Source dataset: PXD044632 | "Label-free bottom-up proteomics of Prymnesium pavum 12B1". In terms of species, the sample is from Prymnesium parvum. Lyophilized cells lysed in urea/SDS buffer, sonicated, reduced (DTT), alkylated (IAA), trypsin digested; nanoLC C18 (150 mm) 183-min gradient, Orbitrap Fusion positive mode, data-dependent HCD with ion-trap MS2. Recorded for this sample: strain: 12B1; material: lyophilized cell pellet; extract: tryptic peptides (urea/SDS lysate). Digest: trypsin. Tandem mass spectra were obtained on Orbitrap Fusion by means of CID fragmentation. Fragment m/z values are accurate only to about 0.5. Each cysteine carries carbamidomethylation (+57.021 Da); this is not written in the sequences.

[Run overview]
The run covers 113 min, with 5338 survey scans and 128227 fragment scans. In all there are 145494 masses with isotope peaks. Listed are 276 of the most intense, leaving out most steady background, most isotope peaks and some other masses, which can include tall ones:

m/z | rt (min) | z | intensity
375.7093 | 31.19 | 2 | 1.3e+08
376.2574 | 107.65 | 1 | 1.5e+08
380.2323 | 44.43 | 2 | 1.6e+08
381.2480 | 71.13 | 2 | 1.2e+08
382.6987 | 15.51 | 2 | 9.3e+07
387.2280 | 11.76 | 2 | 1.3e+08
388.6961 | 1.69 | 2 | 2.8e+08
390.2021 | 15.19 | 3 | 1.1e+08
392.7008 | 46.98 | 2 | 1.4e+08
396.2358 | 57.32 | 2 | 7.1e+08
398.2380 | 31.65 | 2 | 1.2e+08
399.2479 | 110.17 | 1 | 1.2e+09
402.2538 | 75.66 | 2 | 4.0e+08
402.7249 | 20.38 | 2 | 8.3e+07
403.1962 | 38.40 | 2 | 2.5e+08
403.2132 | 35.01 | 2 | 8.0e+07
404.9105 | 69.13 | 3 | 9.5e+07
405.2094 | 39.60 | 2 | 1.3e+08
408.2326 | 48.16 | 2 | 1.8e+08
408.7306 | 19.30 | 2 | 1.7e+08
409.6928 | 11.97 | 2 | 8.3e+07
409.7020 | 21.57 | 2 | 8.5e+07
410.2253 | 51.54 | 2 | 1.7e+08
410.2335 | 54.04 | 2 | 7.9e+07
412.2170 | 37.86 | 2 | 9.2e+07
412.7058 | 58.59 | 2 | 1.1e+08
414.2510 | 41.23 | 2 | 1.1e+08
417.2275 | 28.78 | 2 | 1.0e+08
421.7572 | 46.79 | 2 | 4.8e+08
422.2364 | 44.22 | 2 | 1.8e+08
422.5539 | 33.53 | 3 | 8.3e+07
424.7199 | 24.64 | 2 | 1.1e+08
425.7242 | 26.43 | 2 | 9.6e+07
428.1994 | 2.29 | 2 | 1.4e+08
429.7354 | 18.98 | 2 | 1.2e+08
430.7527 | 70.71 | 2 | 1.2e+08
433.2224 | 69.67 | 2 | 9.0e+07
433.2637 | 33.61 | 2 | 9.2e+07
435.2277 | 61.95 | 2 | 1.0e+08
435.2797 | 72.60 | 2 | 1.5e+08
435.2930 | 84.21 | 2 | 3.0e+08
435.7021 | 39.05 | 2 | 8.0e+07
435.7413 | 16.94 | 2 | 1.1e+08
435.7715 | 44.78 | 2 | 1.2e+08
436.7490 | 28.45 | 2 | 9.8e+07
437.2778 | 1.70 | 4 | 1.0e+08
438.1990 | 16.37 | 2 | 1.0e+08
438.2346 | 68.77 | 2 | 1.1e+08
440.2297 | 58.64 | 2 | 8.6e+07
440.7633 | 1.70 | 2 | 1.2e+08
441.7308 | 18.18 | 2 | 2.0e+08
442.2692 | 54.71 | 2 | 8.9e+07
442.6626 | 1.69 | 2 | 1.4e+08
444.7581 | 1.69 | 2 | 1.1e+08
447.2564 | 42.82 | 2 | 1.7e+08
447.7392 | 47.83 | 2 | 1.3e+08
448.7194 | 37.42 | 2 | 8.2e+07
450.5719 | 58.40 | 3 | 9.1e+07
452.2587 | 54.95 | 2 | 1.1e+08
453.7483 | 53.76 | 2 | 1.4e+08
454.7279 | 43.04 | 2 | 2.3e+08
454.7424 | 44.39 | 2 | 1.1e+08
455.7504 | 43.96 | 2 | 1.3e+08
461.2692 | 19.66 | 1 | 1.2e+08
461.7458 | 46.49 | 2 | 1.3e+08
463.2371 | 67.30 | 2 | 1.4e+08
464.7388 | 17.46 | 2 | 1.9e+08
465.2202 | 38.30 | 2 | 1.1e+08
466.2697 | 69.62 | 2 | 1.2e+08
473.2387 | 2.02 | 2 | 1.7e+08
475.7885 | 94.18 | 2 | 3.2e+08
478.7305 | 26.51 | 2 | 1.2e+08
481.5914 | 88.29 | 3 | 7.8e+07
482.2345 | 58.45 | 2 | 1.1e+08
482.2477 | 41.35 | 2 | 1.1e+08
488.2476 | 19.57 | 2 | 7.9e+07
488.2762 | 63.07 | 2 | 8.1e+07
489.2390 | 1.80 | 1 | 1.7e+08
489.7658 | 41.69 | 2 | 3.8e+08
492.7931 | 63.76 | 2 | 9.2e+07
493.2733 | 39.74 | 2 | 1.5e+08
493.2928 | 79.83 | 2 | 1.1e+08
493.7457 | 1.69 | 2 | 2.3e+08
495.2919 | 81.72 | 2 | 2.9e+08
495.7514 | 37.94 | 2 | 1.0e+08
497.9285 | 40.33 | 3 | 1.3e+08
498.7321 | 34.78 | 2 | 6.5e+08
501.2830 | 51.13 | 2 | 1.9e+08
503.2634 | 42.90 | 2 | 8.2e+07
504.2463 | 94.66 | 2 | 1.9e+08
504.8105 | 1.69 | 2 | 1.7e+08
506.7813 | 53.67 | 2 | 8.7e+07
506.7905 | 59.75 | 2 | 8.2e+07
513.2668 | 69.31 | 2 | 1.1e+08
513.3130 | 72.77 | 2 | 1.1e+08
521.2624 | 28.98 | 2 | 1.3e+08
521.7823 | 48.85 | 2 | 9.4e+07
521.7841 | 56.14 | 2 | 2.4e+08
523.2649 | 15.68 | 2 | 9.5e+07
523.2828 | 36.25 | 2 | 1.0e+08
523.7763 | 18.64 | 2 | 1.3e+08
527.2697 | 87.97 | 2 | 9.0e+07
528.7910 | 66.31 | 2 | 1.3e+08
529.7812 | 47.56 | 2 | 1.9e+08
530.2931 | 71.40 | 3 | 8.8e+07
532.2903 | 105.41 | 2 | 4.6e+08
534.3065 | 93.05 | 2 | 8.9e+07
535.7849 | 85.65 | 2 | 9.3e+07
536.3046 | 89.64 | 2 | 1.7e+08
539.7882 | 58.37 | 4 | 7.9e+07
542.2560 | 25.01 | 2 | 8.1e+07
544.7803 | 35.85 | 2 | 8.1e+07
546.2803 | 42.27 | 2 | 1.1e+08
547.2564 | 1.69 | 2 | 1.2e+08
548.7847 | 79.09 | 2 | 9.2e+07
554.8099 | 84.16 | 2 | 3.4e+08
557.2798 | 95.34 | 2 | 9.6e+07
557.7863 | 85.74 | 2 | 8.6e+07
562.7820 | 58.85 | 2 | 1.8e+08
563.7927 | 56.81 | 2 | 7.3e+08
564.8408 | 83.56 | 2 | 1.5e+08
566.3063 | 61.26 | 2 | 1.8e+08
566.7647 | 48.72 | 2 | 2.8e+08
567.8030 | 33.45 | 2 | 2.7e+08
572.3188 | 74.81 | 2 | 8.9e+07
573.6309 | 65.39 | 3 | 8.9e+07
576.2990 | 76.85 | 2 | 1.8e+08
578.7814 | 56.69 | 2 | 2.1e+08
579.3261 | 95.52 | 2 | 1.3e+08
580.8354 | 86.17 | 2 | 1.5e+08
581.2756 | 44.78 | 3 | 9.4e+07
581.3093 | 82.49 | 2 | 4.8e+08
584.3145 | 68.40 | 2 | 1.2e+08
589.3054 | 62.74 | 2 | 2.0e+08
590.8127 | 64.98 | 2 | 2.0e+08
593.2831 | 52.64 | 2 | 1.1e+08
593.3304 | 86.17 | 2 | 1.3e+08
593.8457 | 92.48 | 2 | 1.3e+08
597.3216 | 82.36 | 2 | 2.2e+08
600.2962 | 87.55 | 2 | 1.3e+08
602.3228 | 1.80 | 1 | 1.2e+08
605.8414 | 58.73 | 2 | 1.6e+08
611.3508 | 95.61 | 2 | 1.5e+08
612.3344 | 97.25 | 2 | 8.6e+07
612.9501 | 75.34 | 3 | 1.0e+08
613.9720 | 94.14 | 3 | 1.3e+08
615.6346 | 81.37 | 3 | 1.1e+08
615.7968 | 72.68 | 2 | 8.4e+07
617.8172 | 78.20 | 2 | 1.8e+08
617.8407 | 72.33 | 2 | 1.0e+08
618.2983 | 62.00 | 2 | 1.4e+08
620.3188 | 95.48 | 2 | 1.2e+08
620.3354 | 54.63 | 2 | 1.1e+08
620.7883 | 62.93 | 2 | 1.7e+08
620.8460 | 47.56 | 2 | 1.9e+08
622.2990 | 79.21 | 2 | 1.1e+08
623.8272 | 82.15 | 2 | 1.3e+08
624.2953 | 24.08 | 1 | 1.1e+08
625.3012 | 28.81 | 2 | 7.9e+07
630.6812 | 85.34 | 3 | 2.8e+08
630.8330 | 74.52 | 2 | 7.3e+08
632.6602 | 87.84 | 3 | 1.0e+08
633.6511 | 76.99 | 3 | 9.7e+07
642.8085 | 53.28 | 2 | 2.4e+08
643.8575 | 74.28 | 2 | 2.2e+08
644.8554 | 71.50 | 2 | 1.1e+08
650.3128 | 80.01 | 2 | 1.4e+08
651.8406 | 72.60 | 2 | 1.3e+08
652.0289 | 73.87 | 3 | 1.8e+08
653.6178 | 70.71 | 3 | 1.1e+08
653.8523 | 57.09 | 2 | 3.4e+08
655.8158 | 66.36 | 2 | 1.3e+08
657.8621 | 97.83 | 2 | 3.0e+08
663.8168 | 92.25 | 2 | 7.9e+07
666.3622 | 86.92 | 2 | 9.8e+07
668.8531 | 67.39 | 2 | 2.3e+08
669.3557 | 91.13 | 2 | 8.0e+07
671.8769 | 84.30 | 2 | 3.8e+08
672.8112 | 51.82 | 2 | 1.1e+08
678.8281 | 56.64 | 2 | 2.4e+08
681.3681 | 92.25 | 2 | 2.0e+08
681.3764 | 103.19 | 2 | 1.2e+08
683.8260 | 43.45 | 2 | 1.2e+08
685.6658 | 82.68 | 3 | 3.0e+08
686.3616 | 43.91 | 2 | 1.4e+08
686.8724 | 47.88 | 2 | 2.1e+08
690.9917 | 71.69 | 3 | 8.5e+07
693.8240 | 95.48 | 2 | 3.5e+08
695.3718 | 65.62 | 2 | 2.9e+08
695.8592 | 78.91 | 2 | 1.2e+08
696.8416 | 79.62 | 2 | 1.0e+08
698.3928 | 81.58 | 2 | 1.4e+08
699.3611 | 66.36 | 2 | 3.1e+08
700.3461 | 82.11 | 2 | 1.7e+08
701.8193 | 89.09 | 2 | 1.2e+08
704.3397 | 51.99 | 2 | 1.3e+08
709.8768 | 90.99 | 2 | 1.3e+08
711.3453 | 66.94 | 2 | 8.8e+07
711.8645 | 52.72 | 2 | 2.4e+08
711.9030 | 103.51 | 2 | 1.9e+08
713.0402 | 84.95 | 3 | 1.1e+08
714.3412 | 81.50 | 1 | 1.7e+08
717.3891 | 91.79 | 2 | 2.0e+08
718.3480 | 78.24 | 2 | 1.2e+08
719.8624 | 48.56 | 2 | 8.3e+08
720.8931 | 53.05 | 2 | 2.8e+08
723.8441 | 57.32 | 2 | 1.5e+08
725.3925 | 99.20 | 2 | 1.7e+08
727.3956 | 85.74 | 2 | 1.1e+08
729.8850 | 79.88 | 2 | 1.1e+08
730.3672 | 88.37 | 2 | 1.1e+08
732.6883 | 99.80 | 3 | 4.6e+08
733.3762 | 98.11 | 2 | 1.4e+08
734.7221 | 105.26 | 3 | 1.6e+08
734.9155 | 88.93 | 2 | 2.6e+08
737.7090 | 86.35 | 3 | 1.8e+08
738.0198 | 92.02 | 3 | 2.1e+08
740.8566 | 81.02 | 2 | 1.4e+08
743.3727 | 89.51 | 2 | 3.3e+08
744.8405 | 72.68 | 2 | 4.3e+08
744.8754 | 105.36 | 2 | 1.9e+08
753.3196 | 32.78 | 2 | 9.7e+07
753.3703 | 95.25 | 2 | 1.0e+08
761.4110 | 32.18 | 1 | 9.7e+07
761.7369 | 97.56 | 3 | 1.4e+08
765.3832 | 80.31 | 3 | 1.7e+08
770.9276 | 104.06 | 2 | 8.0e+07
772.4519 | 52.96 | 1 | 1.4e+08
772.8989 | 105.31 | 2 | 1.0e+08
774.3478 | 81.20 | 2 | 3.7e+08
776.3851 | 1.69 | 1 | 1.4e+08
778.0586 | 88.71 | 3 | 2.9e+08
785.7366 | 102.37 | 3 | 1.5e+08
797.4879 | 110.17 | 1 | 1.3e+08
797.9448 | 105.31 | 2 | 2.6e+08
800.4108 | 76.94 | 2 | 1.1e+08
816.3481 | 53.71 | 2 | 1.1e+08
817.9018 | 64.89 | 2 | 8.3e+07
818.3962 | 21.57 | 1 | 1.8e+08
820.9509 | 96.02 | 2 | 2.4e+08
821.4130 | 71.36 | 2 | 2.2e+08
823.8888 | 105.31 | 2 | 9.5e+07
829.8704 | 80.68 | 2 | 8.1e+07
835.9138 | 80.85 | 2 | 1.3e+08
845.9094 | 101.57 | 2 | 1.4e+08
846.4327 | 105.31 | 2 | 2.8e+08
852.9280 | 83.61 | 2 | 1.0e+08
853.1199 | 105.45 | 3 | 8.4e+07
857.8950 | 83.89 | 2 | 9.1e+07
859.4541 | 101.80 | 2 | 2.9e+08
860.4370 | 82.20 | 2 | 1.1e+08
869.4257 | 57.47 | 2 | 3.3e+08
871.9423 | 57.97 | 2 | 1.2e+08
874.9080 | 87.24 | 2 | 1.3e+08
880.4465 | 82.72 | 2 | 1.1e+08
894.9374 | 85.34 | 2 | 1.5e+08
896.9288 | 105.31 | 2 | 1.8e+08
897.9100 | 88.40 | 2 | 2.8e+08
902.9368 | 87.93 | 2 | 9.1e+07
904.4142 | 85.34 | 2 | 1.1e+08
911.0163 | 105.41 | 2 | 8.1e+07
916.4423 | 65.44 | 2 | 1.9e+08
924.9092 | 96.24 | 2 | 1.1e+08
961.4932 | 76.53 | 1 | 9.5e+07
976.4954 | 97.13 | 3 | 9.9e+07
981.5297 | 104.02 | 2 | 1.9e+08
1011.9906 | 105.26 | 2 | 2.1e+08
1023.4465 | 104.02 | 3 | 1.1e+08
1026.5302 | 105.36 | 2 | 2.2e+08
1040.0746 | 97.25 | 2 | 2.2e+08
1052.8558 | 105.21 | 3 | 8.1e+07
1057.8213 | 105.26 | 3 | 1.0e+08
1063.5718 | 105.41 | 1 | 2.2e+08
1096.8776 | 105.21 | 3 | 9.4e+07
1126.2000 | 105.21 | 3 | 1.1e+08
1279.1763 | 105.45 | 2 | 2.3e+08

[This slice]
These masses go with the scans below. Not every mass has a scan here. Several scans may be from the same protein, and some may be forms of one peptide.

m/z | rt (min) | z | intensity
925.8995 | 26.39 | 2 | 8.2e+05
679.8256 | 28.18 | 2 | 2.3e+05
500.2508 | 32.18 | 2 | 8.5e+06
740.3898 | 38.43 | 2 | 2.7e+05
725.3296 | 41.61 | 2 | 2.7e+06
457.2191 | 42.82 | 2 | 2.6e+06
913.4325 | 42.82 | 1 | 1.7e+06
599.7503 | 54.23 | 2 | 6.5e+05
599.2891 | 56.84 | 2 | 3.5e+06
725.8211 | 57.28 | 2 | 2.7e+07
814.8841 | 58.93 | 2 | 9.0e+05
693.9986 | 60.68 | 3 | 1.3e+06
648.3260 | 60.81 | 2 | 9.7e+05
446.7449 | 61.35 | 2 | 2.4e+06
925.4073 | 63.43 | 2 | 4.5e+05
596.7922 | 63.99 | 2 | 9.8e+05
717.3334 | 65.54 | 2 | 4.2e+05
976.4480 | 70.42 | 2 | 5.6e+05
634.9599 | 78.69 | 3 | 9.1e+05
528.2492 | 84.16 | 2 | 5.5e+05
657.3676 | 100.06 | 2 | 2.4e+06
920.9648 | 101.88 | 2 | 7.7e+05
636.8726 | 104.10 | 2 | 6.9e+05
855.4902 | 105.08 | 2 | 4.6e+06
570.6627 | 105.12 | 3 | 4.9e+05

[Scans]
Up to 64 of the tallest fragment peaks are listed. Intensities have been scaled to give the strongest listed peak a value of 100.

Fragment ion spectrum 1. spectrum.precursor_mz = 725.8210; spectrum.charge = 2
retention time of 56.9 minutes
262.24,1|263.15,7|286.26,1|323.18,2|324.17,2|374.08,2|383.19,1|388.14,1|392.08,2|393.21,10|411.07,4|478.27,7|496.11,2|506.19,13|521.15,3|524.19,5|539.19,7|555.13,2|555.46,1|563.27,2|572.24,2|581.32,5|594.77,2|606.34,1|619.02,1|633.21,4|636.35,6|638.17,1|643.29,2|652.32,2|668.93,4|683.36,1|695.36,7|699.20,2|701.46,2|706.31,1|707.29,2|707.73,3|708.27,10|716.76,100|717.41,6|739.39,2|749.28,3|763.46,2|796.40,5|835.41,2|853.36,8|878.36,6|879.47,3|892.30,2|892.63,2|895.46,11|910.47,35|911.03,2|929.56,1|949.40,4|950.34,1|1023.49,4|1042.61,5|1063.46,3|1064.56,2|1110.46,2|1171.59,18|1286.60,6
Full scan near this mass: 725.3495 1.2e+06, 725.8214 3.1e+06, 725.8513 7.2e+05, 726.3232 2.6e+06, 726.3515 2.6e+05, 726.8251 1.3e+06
Annotated peaks:
- y2+ +DE, 263.15
- y4+ +FE, 539.19
- y5+ +R, 695.36
- y6+ +T, 796.40
- y7+ +G, 853.36
- y8+ +G, 910.47
- y9+ +L, 1023.49
- y10+ +S, 1110.46
- y4-H2O+, 521.15
- y7-H2O+, 835.41
- b4-NH3+, 411.07
- b5-NH3+, 524.19
- b6-NH3+, 581.32
- b9-NH3+, 895.46
- b10-NH3+, 1042.61
- b11-NH3+, 1171.59
- b12-NH3+, 1286.60
- prec-H2O++, 716.76
Proposed peptide: QPDSLGGTRFEDE [99%]

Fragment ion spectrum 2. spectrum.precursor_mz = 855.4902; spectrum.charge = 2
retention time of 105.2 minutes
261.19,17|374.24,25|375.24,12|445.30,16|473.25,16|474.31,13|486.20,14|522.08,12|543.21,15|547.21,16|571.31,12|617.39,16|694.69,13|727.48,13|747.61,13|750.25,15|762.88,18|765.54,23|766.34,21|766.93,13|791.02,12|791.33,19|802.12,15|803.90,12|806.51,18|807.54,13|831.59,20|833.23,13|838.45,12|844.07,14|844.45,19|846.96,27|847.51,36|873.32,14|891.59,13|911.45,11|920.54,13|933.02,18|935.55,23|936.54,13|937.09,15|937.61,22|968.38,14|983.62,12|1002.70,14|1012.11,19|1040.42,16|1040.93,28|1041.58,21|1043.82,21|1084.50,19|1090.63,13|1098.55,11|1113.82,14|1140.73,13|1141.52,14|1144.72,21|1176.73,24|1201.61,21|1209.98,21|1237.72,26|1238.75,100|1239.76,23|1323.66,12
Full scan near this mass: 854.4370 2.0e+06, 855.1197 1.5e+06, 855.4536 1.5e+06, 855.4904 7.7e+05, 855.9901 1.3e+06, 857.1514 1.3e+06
Annotated peaks:
- y5+, 571.31
- y8+ +VQL, 911.45
- y11+ +SAA, 1140.73
- y12+ +P, 1237.72
- b2+ +LF, 261.19
- b3+ +L, 374.24
- b4+ +V, 473.25
- a4+, 445.30
Proposed peptide: LFLVPSAAVQLPETPK [90%]

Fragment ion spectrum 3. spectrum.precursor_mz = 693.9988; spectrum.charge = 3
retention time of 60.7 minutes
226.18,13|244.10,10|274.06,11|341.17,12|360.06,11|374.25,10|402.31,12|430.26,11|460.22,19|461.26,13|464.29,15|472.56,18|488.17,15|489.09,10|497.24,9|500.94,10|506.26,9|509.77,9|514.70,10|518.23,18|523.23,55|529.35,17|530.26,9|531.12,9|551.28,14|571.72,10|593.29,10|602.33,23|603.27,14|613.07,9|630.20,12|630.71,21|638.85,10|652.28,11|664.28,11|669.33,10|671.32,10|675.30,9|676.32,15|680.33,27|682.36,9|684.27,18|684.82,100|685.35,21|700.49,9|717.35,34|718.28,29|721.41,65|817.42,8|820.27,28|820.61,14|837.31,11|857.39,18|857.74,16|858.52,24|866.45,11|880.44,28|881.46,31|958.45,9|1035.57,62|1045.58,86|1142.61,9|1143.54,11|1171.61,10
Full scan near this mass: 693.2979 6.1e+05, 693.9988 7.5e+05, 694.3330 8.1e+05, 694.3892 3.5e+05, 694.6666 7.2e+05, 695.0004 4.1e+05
Annotated peaks:
- y4+, 464.29
- y5+ +S, 551.28
- y6+ +L, 664.28
- y7+ +G, 721.41
- y8+ +V, 820.27
- y10+ +PQ, 1045.58
- y10++, 523.23
- y12++ +CA, 638.85
- b6+, 676.32
- b9+ +QCA, 1035.57
- b12++ +PQV, 680.33
- b16++, 866.45
- b4+ or b9++, 518.23
Proposed peptide: KFNQASQCAPQVGLSDMAK [99%]

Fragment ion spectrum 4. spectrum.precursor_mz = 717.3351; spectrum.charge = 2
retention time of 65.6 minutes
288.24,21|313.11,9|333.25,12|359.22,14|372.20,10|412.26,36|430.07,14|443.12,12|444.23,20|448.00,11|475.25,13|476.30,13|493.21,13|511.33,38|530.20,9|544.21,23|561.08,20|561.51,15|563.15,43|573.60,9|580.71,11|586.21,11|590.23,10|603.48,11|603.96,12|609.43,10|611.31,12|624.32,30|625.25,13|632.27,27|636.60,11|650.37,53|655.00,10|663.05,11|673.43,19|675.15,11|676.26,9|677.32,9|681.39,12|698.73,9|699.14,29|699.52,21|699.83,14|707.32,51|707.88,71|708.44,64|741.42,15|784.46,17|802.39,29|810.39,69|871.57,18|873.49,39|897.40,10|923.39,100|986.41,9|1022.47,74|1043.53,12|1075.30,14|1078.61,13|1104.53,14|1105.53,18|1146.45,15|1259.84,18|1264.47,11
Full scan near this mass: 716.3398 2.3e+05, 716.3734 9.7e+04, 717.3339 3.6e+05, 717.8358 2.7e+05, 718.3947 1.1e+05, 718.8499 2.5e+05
Annotated peaks:
- y4+, 563.15
- y5+ +S, 650.37
- y6+ +C, 810.39
- y7+ +I, 923.39
- y8+ +V, 1022.47
- y9++ +V, 561.51
- b3+ +SPQ, 313.11
- b4+ +V, 412.26
- b5+ +V, 511.33
- b6+ +I, 624.32
- b7+ +C, 784.46
- b8+ +S, 871.57
- y5-H2O+, 632.27
- y9-NH3+, 1104.53
- prec-H2O++, 707.88
- b6+ isotope, 625.25
Proposed peptide: SPQVVICSPMCR [99%]

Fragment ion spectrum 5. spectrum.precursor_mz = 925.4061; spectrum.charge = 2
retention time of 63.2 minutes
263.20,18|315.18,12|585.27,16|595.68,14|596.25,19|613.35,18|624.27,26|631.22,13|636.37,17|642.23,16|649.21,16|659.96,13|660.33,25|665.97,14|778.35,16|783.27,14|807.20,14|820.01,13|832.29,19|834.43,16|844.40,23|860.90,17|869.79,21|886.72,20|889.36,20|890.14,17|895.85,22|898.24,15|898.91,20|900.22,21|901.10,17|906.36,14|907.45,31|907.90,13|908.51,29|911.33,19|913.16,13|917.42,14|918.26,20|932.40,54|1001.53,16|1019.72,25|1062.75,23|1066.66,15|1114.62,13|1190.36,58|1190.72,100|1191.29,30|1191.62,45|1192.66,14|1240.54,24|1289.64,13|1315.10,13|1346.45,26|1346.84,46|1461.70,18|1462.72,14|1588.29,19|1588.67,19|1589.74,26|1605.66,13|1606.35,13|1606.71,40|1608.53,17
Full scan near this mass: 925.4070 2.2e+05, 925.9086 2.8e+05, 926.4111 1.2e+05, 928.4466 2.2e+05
Annotated peaks:
- y8+, 932.40
- y10+ +EE, 1190.72
- y11+ +V, 1289.64
- y12+ +G, 1346.84
- y13+ +D, 1461.70
- b7+, 660.33
- b9+ +EE, 918.26
- b15+, 1606.71
- b7-H2O+, 642.23
- b10-H2O+, 1001.53
- b15-H2O+, 1588.67
- y13+ isotope, 1462.72
Proposed peptide: TTDADGVEETEEESIPK [90%]

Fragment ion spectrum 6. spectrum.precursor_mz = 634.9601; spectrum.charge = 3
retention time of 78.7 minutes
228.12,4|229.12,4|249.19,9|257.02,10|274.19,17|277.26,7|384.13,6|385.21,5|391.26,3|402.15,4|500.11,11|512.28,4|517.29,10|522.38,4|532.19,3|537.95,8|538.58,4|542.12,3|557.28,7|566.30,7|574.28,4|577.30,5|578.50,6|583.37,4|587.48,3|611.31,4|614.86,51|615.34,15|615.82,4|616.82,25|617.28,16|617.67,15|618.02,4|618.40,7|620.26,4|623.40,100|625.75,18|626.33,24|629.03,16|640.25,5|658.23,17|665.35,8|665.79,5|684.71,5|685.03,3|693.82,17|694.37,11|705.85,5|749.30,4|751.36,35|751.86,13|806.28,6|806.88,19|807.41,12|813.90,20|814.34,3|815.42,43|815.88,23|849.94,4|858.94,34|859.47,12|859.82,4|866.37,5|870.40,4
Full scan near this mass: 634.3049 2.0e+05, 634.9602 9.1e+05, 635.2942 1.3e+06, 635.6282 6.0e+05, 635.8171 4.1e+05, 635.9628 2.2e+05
Annotated peaks:
- y3+ +PFK, 391.26
- y7+, 866.37
- y9++ +HQ, 566.30
- y10++ +P, 614.86
- y11++ +T, 665.35
- y12++ +G, 693.82
- y14++ +QD, 815.42
- y15++ +S, 858.94
- b2+ +WS, 274.19
- b3+ +Q, 402.15
- b4+ +D, 517.29
- b5+ +G, 574.28
- b11++, 626.33
- b6-NH3+, 658.23
- b11-H2O++, 617.28
- y6+ or y13++, 751.36
- prec-H2O+++, 629.03
Proposed peptide: WSQDGTPHQDVNFPFK [99%]

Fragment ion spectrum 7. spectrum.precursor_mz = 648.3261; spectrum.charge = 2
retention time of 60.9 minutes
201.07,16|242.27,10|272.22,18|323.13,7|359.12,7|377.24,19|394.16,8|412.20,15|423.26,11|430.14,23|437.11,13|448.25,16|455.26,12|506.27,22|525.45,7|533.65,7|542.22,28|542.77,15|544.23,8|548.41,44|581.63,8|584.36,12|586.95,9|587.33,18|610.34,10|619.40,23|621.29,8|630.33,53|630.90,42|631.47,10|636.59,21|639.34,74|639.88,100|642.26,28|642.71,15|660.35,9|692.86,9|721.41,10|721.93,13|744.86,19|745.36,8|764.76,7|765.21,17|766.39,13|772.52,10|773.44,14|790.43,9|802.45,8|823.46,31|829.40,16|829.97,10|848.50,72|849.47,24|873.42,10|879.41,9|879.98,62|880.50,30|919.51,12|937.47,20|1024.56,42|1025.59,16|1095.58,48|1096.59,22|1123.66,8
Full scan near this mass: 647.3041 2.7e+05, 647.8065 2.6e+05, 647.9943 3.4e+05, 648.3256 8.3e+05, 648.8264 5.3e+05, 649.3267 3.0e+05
Annotated peaks:
- y3+ +TEK, 377.24
- y4+ +E, 506.27
- y5+ +I, 619.40
- y7+ +GF, 823.46
- y8+ +N, 937.47
- y9+ +S, 1024.56
- y10+ +A, 1095.58
- y10++, 548.41
- b2+ +SL, 201.07
- b3+ +A, 272.22
- b8+, 790.43
- b9+ +E, 919.51
- b5-H2O+, 455.26
- b7-NH3+, 660.35
- b8-H2O+, 772.52
- b8-NH3+, 773.44
- prec-H2O++, 639.34
- y9+ isotope, 1025.59
- y10+ isotope, 1096.59
Proposed peptide: SLASNGFIETEK [99%]

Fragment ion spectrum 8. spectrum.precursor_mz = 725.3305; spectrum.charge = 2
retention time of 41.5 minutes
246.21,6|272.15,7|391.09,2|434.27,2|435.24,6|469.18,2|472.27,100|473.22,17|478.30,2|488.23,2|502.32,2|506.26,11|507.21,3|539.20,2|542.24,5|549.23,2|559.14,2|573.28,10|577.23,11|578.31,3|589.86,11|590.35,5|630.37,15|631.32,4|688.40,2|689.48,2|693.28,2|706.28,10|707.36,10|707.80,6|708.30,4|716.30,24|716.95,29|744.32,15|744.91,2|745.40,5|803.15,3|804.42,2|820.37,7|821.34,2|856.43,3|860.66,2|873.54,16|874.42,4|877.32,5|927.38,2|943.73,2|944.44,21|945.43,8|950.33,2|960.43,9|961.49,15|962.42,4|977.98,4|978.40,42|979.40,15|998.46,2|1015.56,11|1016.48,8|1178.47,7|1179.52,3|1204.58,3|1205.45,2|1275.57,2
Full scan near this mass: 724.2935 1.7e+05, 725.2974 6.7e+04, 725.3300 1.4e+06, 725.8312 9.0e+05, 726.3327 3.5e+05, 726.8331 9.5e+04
Annotated peaks:
- y2+ +AR, 246.21
- y4+ +PE, 472.27
- y5+ +T, 573.28
- y6+ +G, 630.37
- y7+ +N, 744.32
- y8+ +E, 873.54
- y9+ +A, 944.44
- y10+ +A, 1015.56
- y11+ +Y, 1178.47
- y11++, 589.86
- b3+ +DGV, 272.15
- b4+ +Y, 435.24
- b5+ +A, 506.26
- b6+ +A, 577.23
- b7+ +E, 706.28
- b8+ +N, 820.37
- b9+ +G, 877.32
- b10+ +T, 978.40
- b12+ +PE, 1204.58
- b13+ +A, 1275.57
- y8-NH3+, 856.43
- b5-H2O+, 488.23
- b10-H2O+, 960.43
- b10-NH3+, 961.49
- a5+, 478.30
- prec-H2O++, 716.30
- y4+ isotope, 473.22
- b5+ isotope, 507.21
- b6+ isotope, 578.31
- y6+ isotope, 631.32
- b8+ isotope, 821.34
- y8+ isotope, 874.42
- y9+ isotope, 945.43
- b10-NH3+ isotope, 962.42
- b10+ isotope, 979.40
- y10+ isotope, 1016.48
- y11+ isotope, 1179.52
- b12+ isotope, 1205.45
Proposed peptide: DGVYAAENGTPEAR [99%]

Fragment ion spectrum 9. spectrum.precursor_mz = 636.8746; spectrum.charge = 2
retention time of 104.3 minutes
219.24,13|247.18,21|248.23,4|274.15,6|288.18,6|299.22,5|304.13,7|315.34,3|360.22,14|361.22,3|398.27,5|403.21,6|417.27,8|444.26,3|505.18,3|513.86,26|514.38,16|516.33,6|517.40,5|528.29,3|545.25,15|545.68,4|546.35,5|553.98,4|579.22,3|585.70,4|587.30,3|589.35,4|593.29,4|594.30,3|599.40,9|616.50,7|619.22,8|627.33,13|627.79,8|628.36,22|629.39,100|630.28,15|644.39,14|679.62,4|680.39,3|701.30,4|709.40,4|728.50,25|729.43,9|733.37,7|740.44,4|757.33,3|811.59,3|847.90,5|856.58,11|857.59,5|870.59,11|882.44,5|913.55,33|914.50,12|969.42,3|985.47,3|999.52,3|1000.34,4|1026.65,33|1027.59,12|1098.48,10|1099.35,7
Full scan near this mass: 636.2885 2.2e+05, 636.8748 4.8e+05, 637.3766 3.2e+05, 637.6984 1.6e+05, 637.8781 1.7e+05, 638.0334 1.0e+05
Annotated peaks:
- y2+ +LR, 288.18
- y5+ +PIM, 629.39
- y5++, 315.34
- y6+ +V, 728.50
- y7+ +Q, 856.58
- y8+ +G, 913.55
- y9+ +L, 1026.65
- y9++, 513.86
- b2+ +VF, 247.18
- b3+ +L, 360.22
- b4+ +G, 417.27
- b5+ +Q, 545.25
- b6+ +V, 644.39
- b9+ +PIM, 985.47
- y4-H2O+, 514.38
- b5-NH3+, 528.29
- b6-NH3+, 627.33
- a2+, 219.24
- prec-H2O++, 627.79
- b3+ isotope, 361.22
- y5+ isotope, 630.28
- y6+ isotope, 729.43
- y7+ isotope, 857.59
- y8+ isotope, 914.50
- y9+ isotope, 1027.59
Proposed peptide: VFLGQVPIMLR [99%]

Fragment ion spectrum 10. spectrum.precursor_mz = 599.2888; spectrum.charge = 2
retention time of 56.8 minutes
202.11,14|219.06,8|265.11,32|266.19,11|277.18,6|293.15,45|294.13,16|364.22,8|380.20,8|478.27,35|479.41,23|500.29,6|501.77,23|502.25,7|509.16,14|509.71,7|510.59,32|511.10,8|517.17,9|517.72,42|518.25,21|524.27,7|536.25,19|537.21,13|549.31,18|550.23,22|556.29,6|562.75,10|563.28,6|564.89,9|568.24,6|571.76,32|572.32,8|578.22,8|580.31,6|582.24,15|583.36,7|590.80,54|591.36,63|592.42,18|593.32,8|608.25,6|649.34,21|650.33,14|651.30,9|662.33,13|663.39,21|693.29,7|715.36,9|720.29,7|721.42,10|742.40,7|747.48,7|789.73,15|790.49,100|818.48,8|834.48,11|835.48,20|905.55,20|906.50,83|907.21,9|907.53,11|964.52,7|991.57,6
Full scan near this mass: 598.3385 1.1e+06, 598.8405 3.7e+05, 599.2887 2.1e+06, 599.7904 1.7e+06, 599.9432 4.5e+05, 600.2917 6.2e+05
Annotated peaks: none made
Proposed peptide: none found

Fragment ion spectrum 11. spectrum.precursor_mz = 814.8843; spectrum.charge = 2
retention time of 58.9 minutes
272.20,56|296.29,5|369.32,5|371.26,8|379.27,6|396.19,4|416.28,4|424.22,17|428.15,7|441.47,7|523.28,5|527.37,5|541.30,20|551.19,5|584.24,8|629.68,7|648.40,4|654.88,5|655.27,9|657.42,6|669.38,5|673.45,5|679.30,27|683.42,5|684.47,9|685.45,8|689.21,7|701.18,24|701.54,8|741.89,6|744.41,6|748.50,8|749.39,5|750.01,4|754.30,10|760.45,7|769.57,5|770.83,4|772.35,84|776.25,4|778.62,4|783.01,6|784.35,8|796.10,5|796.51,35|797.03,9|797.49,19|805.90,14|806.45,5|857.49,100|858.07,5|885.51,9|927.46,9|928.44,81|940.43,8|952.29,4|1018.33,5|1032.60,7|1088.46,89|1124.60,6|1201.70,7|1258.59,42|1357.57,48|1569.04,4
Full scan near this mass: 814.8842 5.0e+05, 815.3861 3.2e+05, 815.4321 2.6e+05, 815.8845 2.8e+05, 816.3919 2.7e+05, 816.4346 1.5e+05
Annotated peaks:
- y2+ +PR, 272.20
- y6+, 689.21
- y7+ +A, 760.45
- y8+ +P, 857.49
- y9+ +A, 928.44
- y10+ +C, 1088.46
- y11+ +L, 1201.70
- y12+ +G, 1258.59
- y13++ +V, 679.30
- b4+, 371.26
- b5+ +G, 428.15
- b6+ +L, 541.30
- b7+ +C, 701.18
- b8+ +A, 772.35
- b10+ +PA, 940.43
- y5-H2O+, 584.24
- b6-H2O+, 523.28
- b7-H2O+, 683.42
- b8-H2O+, 754.30
- b12-NH3+, 1124.60
- a7+, 673.45
- a8+, 744.41
- y13+ or b14+, 1357.57
- prec-H2O++, 805.90
Proposed peptide: GDVVGLCAPASNTDPR [99%]

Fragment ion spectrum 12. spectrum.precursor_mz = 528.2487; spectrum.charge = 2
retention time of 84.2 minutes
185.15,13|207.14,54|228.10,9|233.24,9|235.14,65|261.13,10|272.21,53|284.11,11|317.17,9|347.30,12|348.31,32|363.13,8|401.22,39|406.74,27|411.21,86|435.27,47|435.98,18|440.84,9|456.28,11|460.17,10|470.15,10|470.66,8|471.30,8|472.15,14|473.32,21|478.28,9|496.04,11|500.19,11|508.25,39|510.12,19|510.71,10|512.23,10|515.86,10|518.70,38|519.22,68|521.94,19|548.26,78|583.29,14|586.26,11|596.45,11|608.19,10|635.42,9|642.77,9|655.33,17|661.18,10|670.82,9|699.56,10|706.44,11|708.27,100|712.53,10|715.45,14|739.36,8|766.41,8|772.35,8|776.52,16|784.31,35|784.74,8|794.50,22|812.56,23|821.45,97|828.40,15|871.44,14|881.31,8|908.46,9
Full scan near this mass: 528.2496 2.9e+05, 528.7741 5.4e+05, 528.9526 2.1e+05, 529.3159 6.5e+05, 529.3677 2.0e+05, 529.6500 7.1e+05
Annotated peaks:
- y2+ +PR, 272.21
- y3+ +E, 401.22
- y4+ +F, 548.26
- y5+ +C, 708.27
- y6+ +L, 821.45
- y6++, 411.21
- b2+ +SF, 235.14
- b3+ +L, 348.31
- b4+ +C, 508.25
- b5+ +F, 655.33
- b6+ +E, 784.31
- b7+ +P, 881.31
- b6-H2O+, 766.41
- a2+, 207.14
- prec-H2O++, 519.22
Proposed peptide: SFLCFEPR [99%]

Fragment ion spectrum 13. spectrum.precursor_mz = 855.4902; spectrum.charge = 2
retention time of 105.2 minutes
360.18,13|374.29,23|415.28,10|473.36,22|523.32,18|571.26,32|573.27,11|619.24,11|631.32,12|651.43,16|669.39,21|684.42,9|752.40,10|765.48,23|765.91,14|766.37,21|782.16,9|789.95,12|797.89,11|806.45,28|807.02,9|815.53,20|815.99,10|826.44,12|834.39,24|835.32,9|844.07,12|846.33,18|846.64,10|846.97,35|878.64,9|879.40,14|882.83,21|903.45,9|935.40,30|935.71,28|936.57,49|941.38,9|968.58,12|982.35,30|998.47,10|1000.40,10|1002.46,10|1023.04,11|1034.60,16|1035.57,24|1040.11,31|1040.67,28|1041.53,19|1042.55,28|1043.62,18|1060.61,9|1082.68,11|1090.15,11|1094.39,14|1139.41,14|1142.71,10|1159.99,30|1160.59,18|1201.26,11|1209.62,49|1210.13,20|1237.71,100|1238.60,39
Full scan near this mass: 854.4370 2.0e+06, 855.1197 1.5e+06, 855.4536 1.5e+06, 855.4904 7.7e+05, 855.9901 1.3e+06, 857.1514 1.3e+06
The same precursor as scan 2 and at about the same time. The peaks in common include that scan's b3+, b4+, y5+ and y12+.
Annotated peaks:
- y5+, 571.26
- y6+ +L, 684.42
- y12+, 1237.71
- b3+ +LFL, 374.29
- b4+ +V, 473.36
- y10-H2O+, 1035.57
- prec-H2O++, 846.97
- y12+ isotope, 1238.60
Proposed peptide: LFLVPSAAVQLPETPK [85%]; alternatively another sequence or form [15%]

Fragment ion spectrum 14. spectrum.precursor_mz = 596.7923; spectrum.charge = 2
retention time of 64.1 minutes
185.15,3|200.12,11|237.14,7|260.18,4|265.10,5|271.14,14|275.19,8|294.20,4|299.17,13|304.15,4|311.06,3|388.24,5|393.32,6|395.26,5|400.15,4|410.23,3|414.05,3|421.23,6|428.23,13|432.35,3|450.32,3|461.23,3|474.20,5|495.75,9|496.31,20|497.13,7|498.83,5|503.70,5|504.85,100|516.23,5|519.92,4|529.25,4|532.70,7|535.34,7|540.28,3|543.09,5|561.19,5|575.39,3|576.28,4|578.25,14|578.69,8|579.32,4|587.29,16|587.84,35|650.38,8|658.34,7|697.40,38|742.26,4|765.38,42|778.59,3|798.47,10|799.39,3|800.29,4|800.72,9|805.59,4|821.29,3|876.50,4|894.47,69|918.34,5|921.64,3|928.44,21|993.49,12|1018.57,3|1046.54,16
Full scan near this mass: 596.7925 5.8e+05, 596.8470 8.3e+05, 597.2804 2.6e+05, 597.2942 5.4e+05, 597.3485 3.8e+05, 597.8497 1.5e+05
Annotated peaks:
- y2+ +QK, 275.19
- y3+ +L, 388.24
- y4+ +F, 535.34
- y5+ +D, 650.38
- y6+ +D, 765.38
- y7+ +E, 894.47
- y8+ +V, 993.49
- b3+ +AGA, 200.12
- b4+ +V, 299.17
- b5+ +E, 428.23
- b7+ +DD, 658.34
- b9+ +FL, 918.34
- b10+ +Q, 1046.54
- y7-H2O+, 876.50
- b5-H2O+, 410.23
- a4+, 271.14
- prec-H2O++, 587.84
Proposed peptide: AGAVEDDFLQK [99%]

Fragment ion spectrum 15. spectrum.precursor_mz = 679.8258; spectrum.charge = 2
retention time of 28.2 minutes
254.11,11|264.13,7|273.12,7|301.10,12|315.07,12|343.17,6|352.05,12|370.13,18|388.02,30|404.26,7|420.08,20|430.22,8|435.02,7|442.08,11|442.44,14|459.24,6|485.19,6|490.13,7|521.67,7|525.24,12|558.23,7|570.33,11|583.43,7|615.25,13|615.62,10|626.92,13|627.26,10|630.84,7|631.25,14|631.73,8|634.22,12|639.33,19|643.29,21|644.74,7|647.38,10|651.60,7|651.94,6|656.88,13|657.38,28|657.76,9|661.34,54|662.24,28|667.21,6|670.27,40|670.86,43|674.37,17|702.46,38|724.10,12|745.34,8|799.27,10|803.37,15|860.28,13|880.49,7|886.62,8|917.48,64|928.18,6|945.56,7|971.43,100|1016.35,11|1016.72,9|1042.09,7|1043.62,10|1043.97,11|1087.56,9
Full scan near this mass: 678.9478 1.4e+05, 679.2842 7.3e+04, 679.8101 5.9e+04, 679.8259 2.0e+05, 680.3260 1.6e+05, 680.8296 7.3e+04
Annotated peaks:
- y7+, 702.46
- y7++, 352.05
- y8+ +T, 803.37
- y9+ +G, 860.28
- y10+ +G, 917.48
- y10++, 459.24
- y11+ +V, 1016.35
- y12+ +A, 1087.56
- y14++ +AA, 615.62
- b4+, 343.17
- b5+ +V, 442.44
- b8+ +GGT, 657.38
- b3-H2O+, 254.11
- b8-H2O+, 639.33
- a4+, 315.07
- prec-H2O++, 670.86
Proposed peptide: EAAAVGGTPCAGAAR [99%]

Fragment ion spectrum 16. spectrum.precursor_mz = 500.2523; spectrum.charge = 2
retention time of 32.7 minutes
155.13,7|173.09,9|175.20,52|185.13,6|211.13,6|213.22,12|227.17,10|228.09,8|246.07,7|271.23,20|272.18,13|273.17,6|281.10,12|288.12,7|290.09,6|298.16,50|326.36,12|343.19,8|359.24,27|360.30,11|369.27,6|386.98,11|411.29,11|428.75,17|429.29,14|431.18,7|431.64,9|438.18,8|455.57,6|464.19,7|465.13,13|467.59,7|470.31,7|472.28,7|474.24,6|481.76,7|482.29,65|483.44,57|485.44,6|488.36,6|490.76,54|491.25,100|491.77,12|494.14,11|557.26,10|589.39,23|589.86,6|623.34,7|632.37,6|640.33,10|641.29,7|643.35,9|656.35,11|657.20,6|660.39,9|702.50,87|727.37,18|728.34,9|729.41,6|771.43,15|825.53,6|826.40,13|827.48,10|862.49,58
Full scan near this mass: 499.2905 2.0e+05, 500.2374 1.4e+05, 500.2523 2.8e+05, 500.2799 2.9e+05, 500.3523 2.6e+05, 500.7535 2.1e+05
Annotated peaks:
- y1+ +R, 175.20
- y2+ +L, 288.12
- y3+ +A, 359.24
- y4+ +E, 488.36
- y5+ +T, 589.39
- y6+ +I, 702.50
- y7+ +C, 862.49
- b2+ +HC, 298.16
- b3+ +I, 411.29
- b5+ +TE, 641.29
- b7+ +AL, 825.53
- y2-NH3+, 271.23
- y4-H2O+, 470.31
- b5-H2O+, 623.34
- prec-H2O++, 491.25
Proposed peptide: HCITEALR [99%]

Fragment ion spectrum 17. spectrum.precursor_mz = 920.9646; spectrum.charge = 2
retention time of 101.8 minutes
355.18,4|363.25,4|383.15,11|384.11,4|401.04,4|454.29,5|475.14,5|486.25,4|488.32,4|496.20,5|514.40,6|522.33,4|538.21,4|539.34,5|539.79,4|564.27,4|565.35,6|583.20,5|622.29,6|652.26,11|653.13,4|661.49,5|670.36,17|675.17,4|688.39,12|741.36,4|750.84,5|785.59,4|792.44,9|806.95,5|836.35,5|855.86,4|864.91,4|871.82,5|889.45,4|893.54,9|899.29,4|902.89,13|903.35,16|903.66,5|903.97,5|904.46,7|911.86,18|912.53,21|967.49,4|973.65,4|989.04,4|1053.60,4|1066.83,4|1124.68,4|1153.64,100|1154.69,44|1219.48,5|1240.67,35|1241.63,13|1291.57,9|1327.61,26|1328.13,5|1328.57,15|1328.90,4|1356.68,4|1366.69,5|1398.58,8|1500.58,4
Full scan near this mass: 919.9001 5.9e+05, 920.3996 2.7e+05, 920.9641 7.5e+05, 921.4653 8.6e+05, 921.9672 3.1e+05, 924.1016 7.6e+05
Annotated peaks:
- y5+, 475.14
- y6+ +F, 622.29
- y8+ +GL, 792.44
- y9+ +T, 893.54
- y11+ +PY, 1153.64
- y12+ +S, 1240.67
- y13+ +S, 1327.61
- y14+ +A, 1398.58
- y16++ +IT, 806.95
- b5+, 514.40
- b7+ +SS, 688.39
- b8+ +P, 785.59
- b13+, 1366.69
- b7-H2O+, 670.36
- a5+, 486.25
- prec-H2O++, 911.86
- y11+ isotope, 1154.69
- y12+ isotope, 1241.63
Proposed peptide: LDITASSPYTGLFEAGAK [99%]

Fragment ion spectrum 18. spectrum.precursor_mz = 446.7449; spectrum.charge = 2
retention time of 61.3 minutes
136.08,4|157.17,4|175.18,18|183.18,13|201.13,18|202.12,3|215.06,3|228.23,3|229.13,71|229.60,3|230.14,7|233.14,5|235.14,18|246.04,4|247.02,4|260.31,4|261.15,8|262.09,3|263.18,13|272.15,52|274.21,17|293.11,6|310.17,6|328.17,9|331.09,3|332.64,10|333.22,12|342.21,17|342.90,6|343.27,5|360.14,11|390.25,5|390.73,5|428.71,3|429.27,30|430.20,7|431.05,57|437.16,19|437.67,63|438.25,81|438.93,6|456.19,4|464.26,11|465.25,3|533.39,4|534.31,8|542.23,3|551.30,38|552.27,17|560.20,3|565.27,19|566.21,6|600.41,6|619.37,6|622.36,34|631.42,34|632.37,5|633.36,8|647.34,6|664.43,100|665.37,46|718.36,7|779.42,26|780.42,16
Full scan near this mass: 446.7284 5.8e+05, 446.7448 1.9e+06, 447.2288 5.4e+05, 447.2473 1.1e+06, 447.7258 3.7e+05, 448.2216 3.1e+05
Annotated peaks:
- y1+ +R, 175.18
- y2+ +V, 274.21
- y3+ +Y, 437.16
- y4+ +N, 551.30
- y5+ +L, 664.43
- y5++, 332.64
- y6+ +D, 779.42
- y6++, 390.25
- b2+ +ID, 229.13
- b3+ +L, 342.21
- b4+ +N, 456.19
- b5+ +Y, 619.37
- b6+ +V, 718.36
- y1-H2O+, 157.17
- y4-NH3+, 534.31
- y5-NH3+, 647.34
- a2+, 201.13
- prec-H2O++, 437.67
- imm(Y), 136.08
- y4+ isotope, 552.27
- y5+ isotope, 665.37
- y6+ isotope, 780.42
Proposed peptide: IDLNYVR [90%]

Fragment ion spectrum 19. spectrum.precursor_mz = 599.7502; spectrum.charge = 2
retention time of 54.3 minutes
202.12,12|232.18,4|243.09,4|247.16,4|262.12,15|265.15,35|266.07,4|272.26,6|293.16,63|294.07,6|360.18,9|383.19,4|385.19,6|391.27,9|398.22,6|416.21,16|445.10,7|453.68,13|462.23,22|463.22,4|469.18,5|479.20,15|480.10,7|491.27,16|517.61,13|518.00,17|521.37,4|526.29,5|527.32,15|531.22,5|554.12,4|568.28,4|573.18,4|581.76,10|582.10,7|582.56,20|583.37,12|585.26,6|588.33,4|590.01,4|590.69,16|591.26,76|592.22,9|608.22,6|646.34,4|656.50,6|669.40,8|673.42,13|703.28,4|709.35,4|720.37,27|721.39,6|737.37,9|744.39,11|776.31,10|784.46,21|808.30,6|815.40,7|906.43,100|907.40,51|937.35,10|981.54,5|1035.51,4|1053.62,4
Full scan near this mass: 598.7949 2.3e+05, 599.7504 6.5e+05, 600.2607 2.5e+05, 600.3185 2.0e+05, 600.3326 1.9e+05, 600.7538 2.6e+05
Annotated peaks:
- y2+ +SR, 262.12
- y3+ +E, 391.27
- y4+ +A, 462.23
- y5+ +E, 591.26
- y6+ +E, 720.37
- y7+ +W, 906.43
- y7++, 453.68
- y8+ +E, 1035.51
- b2+ +YE, 293.16
- b3+ +W, 479.20
- b4+ +E, 608.22
- b5+ +E, 737.37
- b6+ +A, 808.30
- b7+ +E, 937.35
- y5-H2O+, 573.18
- y6-NH3+, 703.28
- a2+, 265.15
- a5+, 709.35
- prec-H2O++, 590.69
- y4+ isotope, 463.22
- y5+ isotope, 592.22
- y6+ isotope, 721.39
- y7+ isotope, 907.40
Proposed peptide: YEWEEAESR [99%]

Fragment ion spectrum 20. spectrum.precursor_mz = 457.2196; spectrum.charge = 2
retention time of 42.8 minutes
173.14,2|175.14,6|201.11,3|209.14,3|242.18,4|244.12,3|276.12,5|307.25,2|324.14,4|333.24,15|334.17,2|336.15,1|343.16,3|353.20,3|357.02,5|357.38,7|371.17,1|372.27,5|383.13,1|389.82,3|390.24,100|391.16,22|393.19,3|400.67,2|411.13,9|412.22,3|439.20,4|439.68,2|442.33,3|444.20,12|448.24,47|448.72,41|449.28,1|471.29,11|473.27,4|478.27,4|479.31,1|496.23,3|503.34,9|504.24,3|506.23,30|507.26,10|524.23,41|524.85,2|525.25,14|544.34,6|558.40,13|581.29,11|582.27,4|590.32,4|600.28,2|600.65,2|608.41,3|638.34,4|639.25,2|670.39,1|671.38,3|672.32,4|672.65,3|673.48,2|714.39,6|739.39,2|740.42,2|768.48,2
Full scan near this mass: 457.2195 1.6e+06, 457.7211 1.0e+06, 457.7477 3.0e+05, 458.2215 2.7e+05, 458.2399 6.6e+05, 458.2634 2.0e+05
Annotated peaks:
- y1+ +R, 175.14
- y2+ +T, 276.12
- y3+ +G, 333.24
- y4+ +G, 390.24
- y5+ +L, 503.34
- y6+ +S, 590.32
- b2+ +[-17.0265]-QP, 209.14
- b3+ +D, 324.14
- b4+ +S, 411.13
- b5+ +L, 524.23
- b6+ +G, 581.29
- b7+ +G, 638.34
- b8+ +T, 739.39
- y4-H2O+, 372.27
- b4-H2O+, 393.19
- b5-H2O+, 506.23
- a5+, 496.23
- prec-H2O++, 448.24
- y4+ isotope, 391.16
- b4+ isotope, 412.22
- y5+ isotope, 504.24
- b6+ isotope, 582.27
- b7+ isotope, 639.25
Proposed peptide: [-17.0265]-QPDSLGGTR [99%]

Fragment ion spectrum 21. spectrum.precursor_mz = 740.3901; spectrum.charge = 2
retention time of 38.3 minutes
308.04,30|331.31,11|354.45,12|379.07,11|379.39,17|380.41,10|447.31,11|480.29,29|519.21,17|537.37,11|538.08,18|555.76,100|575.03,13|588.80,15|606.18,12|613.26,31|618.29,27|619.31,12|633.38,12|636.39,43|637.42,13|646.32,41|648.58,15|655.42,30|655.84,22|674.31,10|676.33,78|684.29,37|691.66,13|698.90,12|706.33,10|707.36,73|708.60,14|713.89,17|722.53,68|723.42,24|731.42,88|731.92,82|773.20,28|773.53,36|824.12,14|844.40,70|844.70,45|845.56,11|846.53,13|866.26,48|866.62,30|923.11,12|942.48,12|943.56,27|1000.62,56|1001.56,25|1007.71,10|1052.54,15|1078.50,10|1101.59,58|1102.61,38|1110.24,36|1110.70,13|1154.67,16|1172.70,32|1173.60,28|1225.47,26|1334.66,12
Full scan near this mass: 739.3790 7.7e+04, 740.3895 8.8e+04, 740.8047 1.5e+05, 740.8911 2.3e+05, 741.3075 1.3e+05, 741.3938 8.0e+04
Annotated peaks:
- y6+, 676.33
- y7+ +P, 773.53
- y8+ +A, 844.40
- y9+ +V, 943.56
- y10+ +G, 1000.62
- y11+ +T, 1101.59
- y12+ +A, 1172.70
- y13++ +H, 655.42
- b3+ +AVH, 308.04
- b4+ +A, 379.39
- b5+ +T, 480.29
- b6+ +G, 537.37
- b7+ +V, 636.39
- b8+ +A, 707.36
- b8++, 354.45
- y12-H2O+, 1154.67
- b6-H2O+, 519.21
- b7-H2O+, 618.29
- prec-H2O++, 731.42
- b7-H2O+ isotope, 619.31
- b7+ isotope, 637.42
- y10+ isotope, 1001.56
- y11+ isotope, 1102.61
- y12+ isotope, 1173.60
Proposed peptide: AVHATGVAPAESELK [99%]

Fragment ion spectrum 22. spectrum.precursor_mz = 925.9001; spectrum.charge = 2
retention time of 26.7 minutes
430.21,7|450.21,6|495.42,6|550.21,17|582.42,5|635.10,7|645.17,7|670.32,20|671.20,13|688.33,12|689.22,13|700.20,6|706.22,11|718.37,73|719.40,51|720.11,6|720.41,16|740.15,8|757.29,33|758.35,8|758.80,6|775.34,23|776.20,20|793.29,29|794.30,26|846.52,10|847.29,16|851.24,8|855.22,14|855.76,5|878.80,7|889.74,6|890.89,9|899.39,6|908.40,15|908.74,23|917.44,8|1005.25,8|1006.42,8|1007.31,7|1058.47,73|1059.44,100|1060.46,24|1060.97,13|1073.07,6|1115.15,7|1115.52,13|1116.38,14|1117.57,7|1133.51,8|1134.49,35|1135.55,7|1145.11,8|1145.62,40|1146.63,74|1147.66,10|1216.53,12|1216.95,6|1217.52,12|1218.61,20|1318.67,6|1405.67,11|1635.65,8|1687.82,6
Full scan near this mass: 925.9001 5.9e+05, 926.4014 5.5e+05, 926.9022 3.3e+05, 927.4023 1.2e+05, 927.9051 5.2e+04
Annotated peaks:
- y5+, 550.21
- y7+ +PA, 718.37
- y9+ +GA, 846.52
- y11+ +PD, 1058.47
- y12+ +S, 1145.62
- y13+ +A, 1216.53
- b7+, 635.10
- b8+ +A, 706.22
- b9+ +S, 793.29
- b11+ +PD, 1005.25
- b13+ +GA, 1133.51
- b8-H2O+, 688.33
- b8-NH3+, 689.22
- b13-H2O+, 1115.52
- b9-H2O+ or y17++, 775.34
Proposed peptide: AACGSSTASPDGAPATCAAK [90%]

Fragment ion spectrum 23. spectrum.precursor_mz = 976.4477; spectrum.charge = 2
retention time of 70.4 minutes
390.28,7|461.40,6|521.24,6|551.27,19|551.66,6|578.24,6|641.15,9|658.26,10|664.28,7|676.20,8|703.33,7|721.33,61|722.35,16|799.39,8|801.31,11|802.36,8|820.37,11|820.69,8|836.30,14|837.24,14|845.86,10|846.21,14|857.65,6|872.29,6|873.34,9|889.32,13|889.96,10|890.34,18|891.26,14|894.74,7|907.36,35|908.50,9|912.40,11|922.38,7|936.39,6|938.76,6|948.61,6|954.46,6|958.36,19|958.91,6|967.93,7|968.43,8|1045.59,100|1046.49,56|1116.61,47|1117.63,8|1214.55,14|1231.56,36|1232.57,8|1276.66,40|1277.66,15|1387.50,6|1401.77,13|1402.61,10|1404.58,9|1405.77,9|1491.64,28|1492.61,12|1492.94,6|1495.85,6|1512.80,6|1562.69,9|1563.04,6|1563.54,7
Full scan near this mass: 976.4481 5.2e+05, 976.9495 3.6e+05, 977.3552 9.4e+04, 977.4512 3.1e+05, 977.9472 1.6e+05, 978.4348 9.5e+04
Compared with scan 3, this peptide measures about 128.09 Da lighter. Shared peaks include that scan's y5+, y6+, y7+, y8+ and y10+. Shifted by that mass: that scan's b9+ to 907.36 (b8+ here).
Annotated peaks:
- y5+, 551.27
- y6+ +L, 664.28
- y7+ +G, 721.33
- y8+ +V, 820.37
- y9+ +Q, 948.61
- y10+ +P, 1045.59
- y11+ +A, 1116.61
- y12+ +C, 1276.66
- y13+ +Q, 1404.58
- y14+ +S, 1491.64
- y15+ +A, 1562.69
- y16++ +Q, 846.21
- b3+ +FNQ, 390.28
- b4+ +A, 461.40
- b6+ +SQ, 676.20
- b7+ +C, 836.30
- b8+ +A, 907.36
- b11+ +PQV, 1231.56
- b13+ +GL, 1401.77
- y7-H2O+, 703.33
- b6-H2O+, 658.26
- b8-H2O+, 889.32
- b8-NH3+, 890.34
- b11-NH3+, 1214.55
- y7+ isotope, 722.35
- b8+ isotope, 908.50
- y10+ isotope, 1046.49
- y11+ isotope, 1117.63
- b11+ isotope, 1232.57
- y12+ isotope, 1277.66
- b13+ isotope, 1402.61
- y13+ isotope, 1405.77
- y14+ isotope, 1492.61
Proposed peptide: FNQASQCAPQVGLSDMAK [99%]

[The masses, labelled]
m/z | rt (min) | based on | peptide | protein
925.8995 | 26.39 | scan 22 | AACGSSTASPDGAPATCAAK | Uncharacterized protein (A0AB34JW83)
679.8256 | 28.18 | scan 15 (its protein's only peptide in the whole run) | EAAAVGGTPCAGAAR | Prolyl 4-hydroxylase alpha subunit Fe(2+) 2OG dioxygenase domain-containing protein (A0AB34J052) (rests on one peptide)
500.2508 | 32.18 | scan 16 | HCITEALR | Cytochrome P450 (A0AB34IS10)
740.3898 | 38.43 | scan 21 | AVHATGVAPAESELK | phenylalanine--tRNA ligase (A0AB34KAJ1)
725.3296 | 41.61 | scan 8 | DGVYAAENGTPEAR | phenylalanine--tRNA ligase (A0AB34KAJ1)
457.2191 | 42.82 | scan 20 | [-17.0265]-QPDSLGGTR | Uncharacterized protein (A0AB34JNF3)
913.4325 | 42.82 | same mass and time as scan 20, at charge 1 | [-17.0265]-QPDSLGGTR | Uncharacterized protein (A0AB34JNF3)
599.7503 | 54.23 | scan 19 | YEWEEAESR | phenylalanine--tRNA ligase (A0AB34KAJ1)
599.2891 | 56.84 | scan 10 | unknown | -
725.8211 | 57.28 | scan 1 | QPDSLGGTRFEDE | Uncharacterized protein (A0AB34JNF3)
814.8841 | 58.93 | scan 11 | GDVVGLCAPASNTDPR | Cytochrome P450 (A0AB34IS10)
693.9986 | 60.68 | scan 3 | KFNQASQCAPQVGLSDMAK | Uncharacterized protein (A0AB34JW83)
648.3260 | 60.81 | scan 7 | SLASNGFIETEK | phenylalanine--tRNA ligase (A0AB34KAJ1)
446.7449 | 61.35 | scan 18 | IDLNYVR | phenylalanine--tRNA ligase (A0AB34KAJ1)
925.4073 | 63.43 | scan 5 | TTDADGVEETEEESIPK | DNA-directed RNA polymerase subunit beta (A0AB34JGV6)
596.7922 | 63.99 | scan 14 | AGAVEDDFLQK | Cytochrome P450 (A0AB34IS10)
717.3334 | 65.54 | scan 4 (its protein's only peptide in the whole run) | SPQVVICSPMCR | Uncharacterized protein (A0AB34IXP6) (rests on one peptide)
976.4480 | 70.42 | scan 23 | FNQASQCAPQVGLSDMAK | Uncharacterized protein (A0AB34JW83)
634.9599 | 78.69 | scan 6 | WSQDGTPHQDVNFPFK | Uncharacterized protein (A0AB34JW83)
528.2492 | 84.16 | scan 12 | SFLCFEPR | Cytochrome P450 (A0AB34IS10)
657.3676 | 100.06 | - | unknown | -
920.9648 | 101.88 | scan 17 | LDITASSPYTGLFEAGAK | Uncharacterized protein (A0AB34JW83)
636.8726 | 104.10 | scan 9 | VFLGQVPIMLR | DNA-directed RNA polymerase subunit beta (A0AB34JGV6)
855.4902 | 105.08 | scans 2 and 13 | LFLVPSAAVQLPETPK | Uncharacterized protein (A0AB34JW83)
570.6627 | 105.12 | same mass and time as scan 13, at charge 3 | LFLVPSAAVQLPETPK | Uncharacterized protein (A0AB34JW83)

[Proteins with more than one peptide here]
- Scans 1 and 20: 2 peptides of Uncharacterized protein (AB1Y20_018466, A0AB34JNF3). These scans cover residues 103-115 of its 115 residues.
- Scans 2, 3, 6, 13, 17, 22 and 23: 6 peptides of Uncharacterized protein (AB1Y20_019832, A0AB34JW83). These scans cover residues 150-167, 238-288 and 382-401 of its 453 residues.
- Scans 5 and 9: 2 peptides of DNA-directed RNA polymerase subunit beta (AB1Y20_023447, A0AB34JGV6). These scans cover residues 125-152 of its 1166 residues.
- Scans 7, 8, 18, 19 and 21: 5 peptides of phenylalanine--tRNA ligase (AB1Y20_001327, A0AB34KAJ1). These scans cover residues 123-134, 145-158, 224-238, 401-409 and 577-583 of its 591 residues.
- Scans 11, 12, 14 and 16: 4 peptides of Cytochrome P450 (AB1Y20_010366, A0AB34IS10). These scans cover residues 345-352, 631-641, 732-739 and 766-781 of its 1005 residues.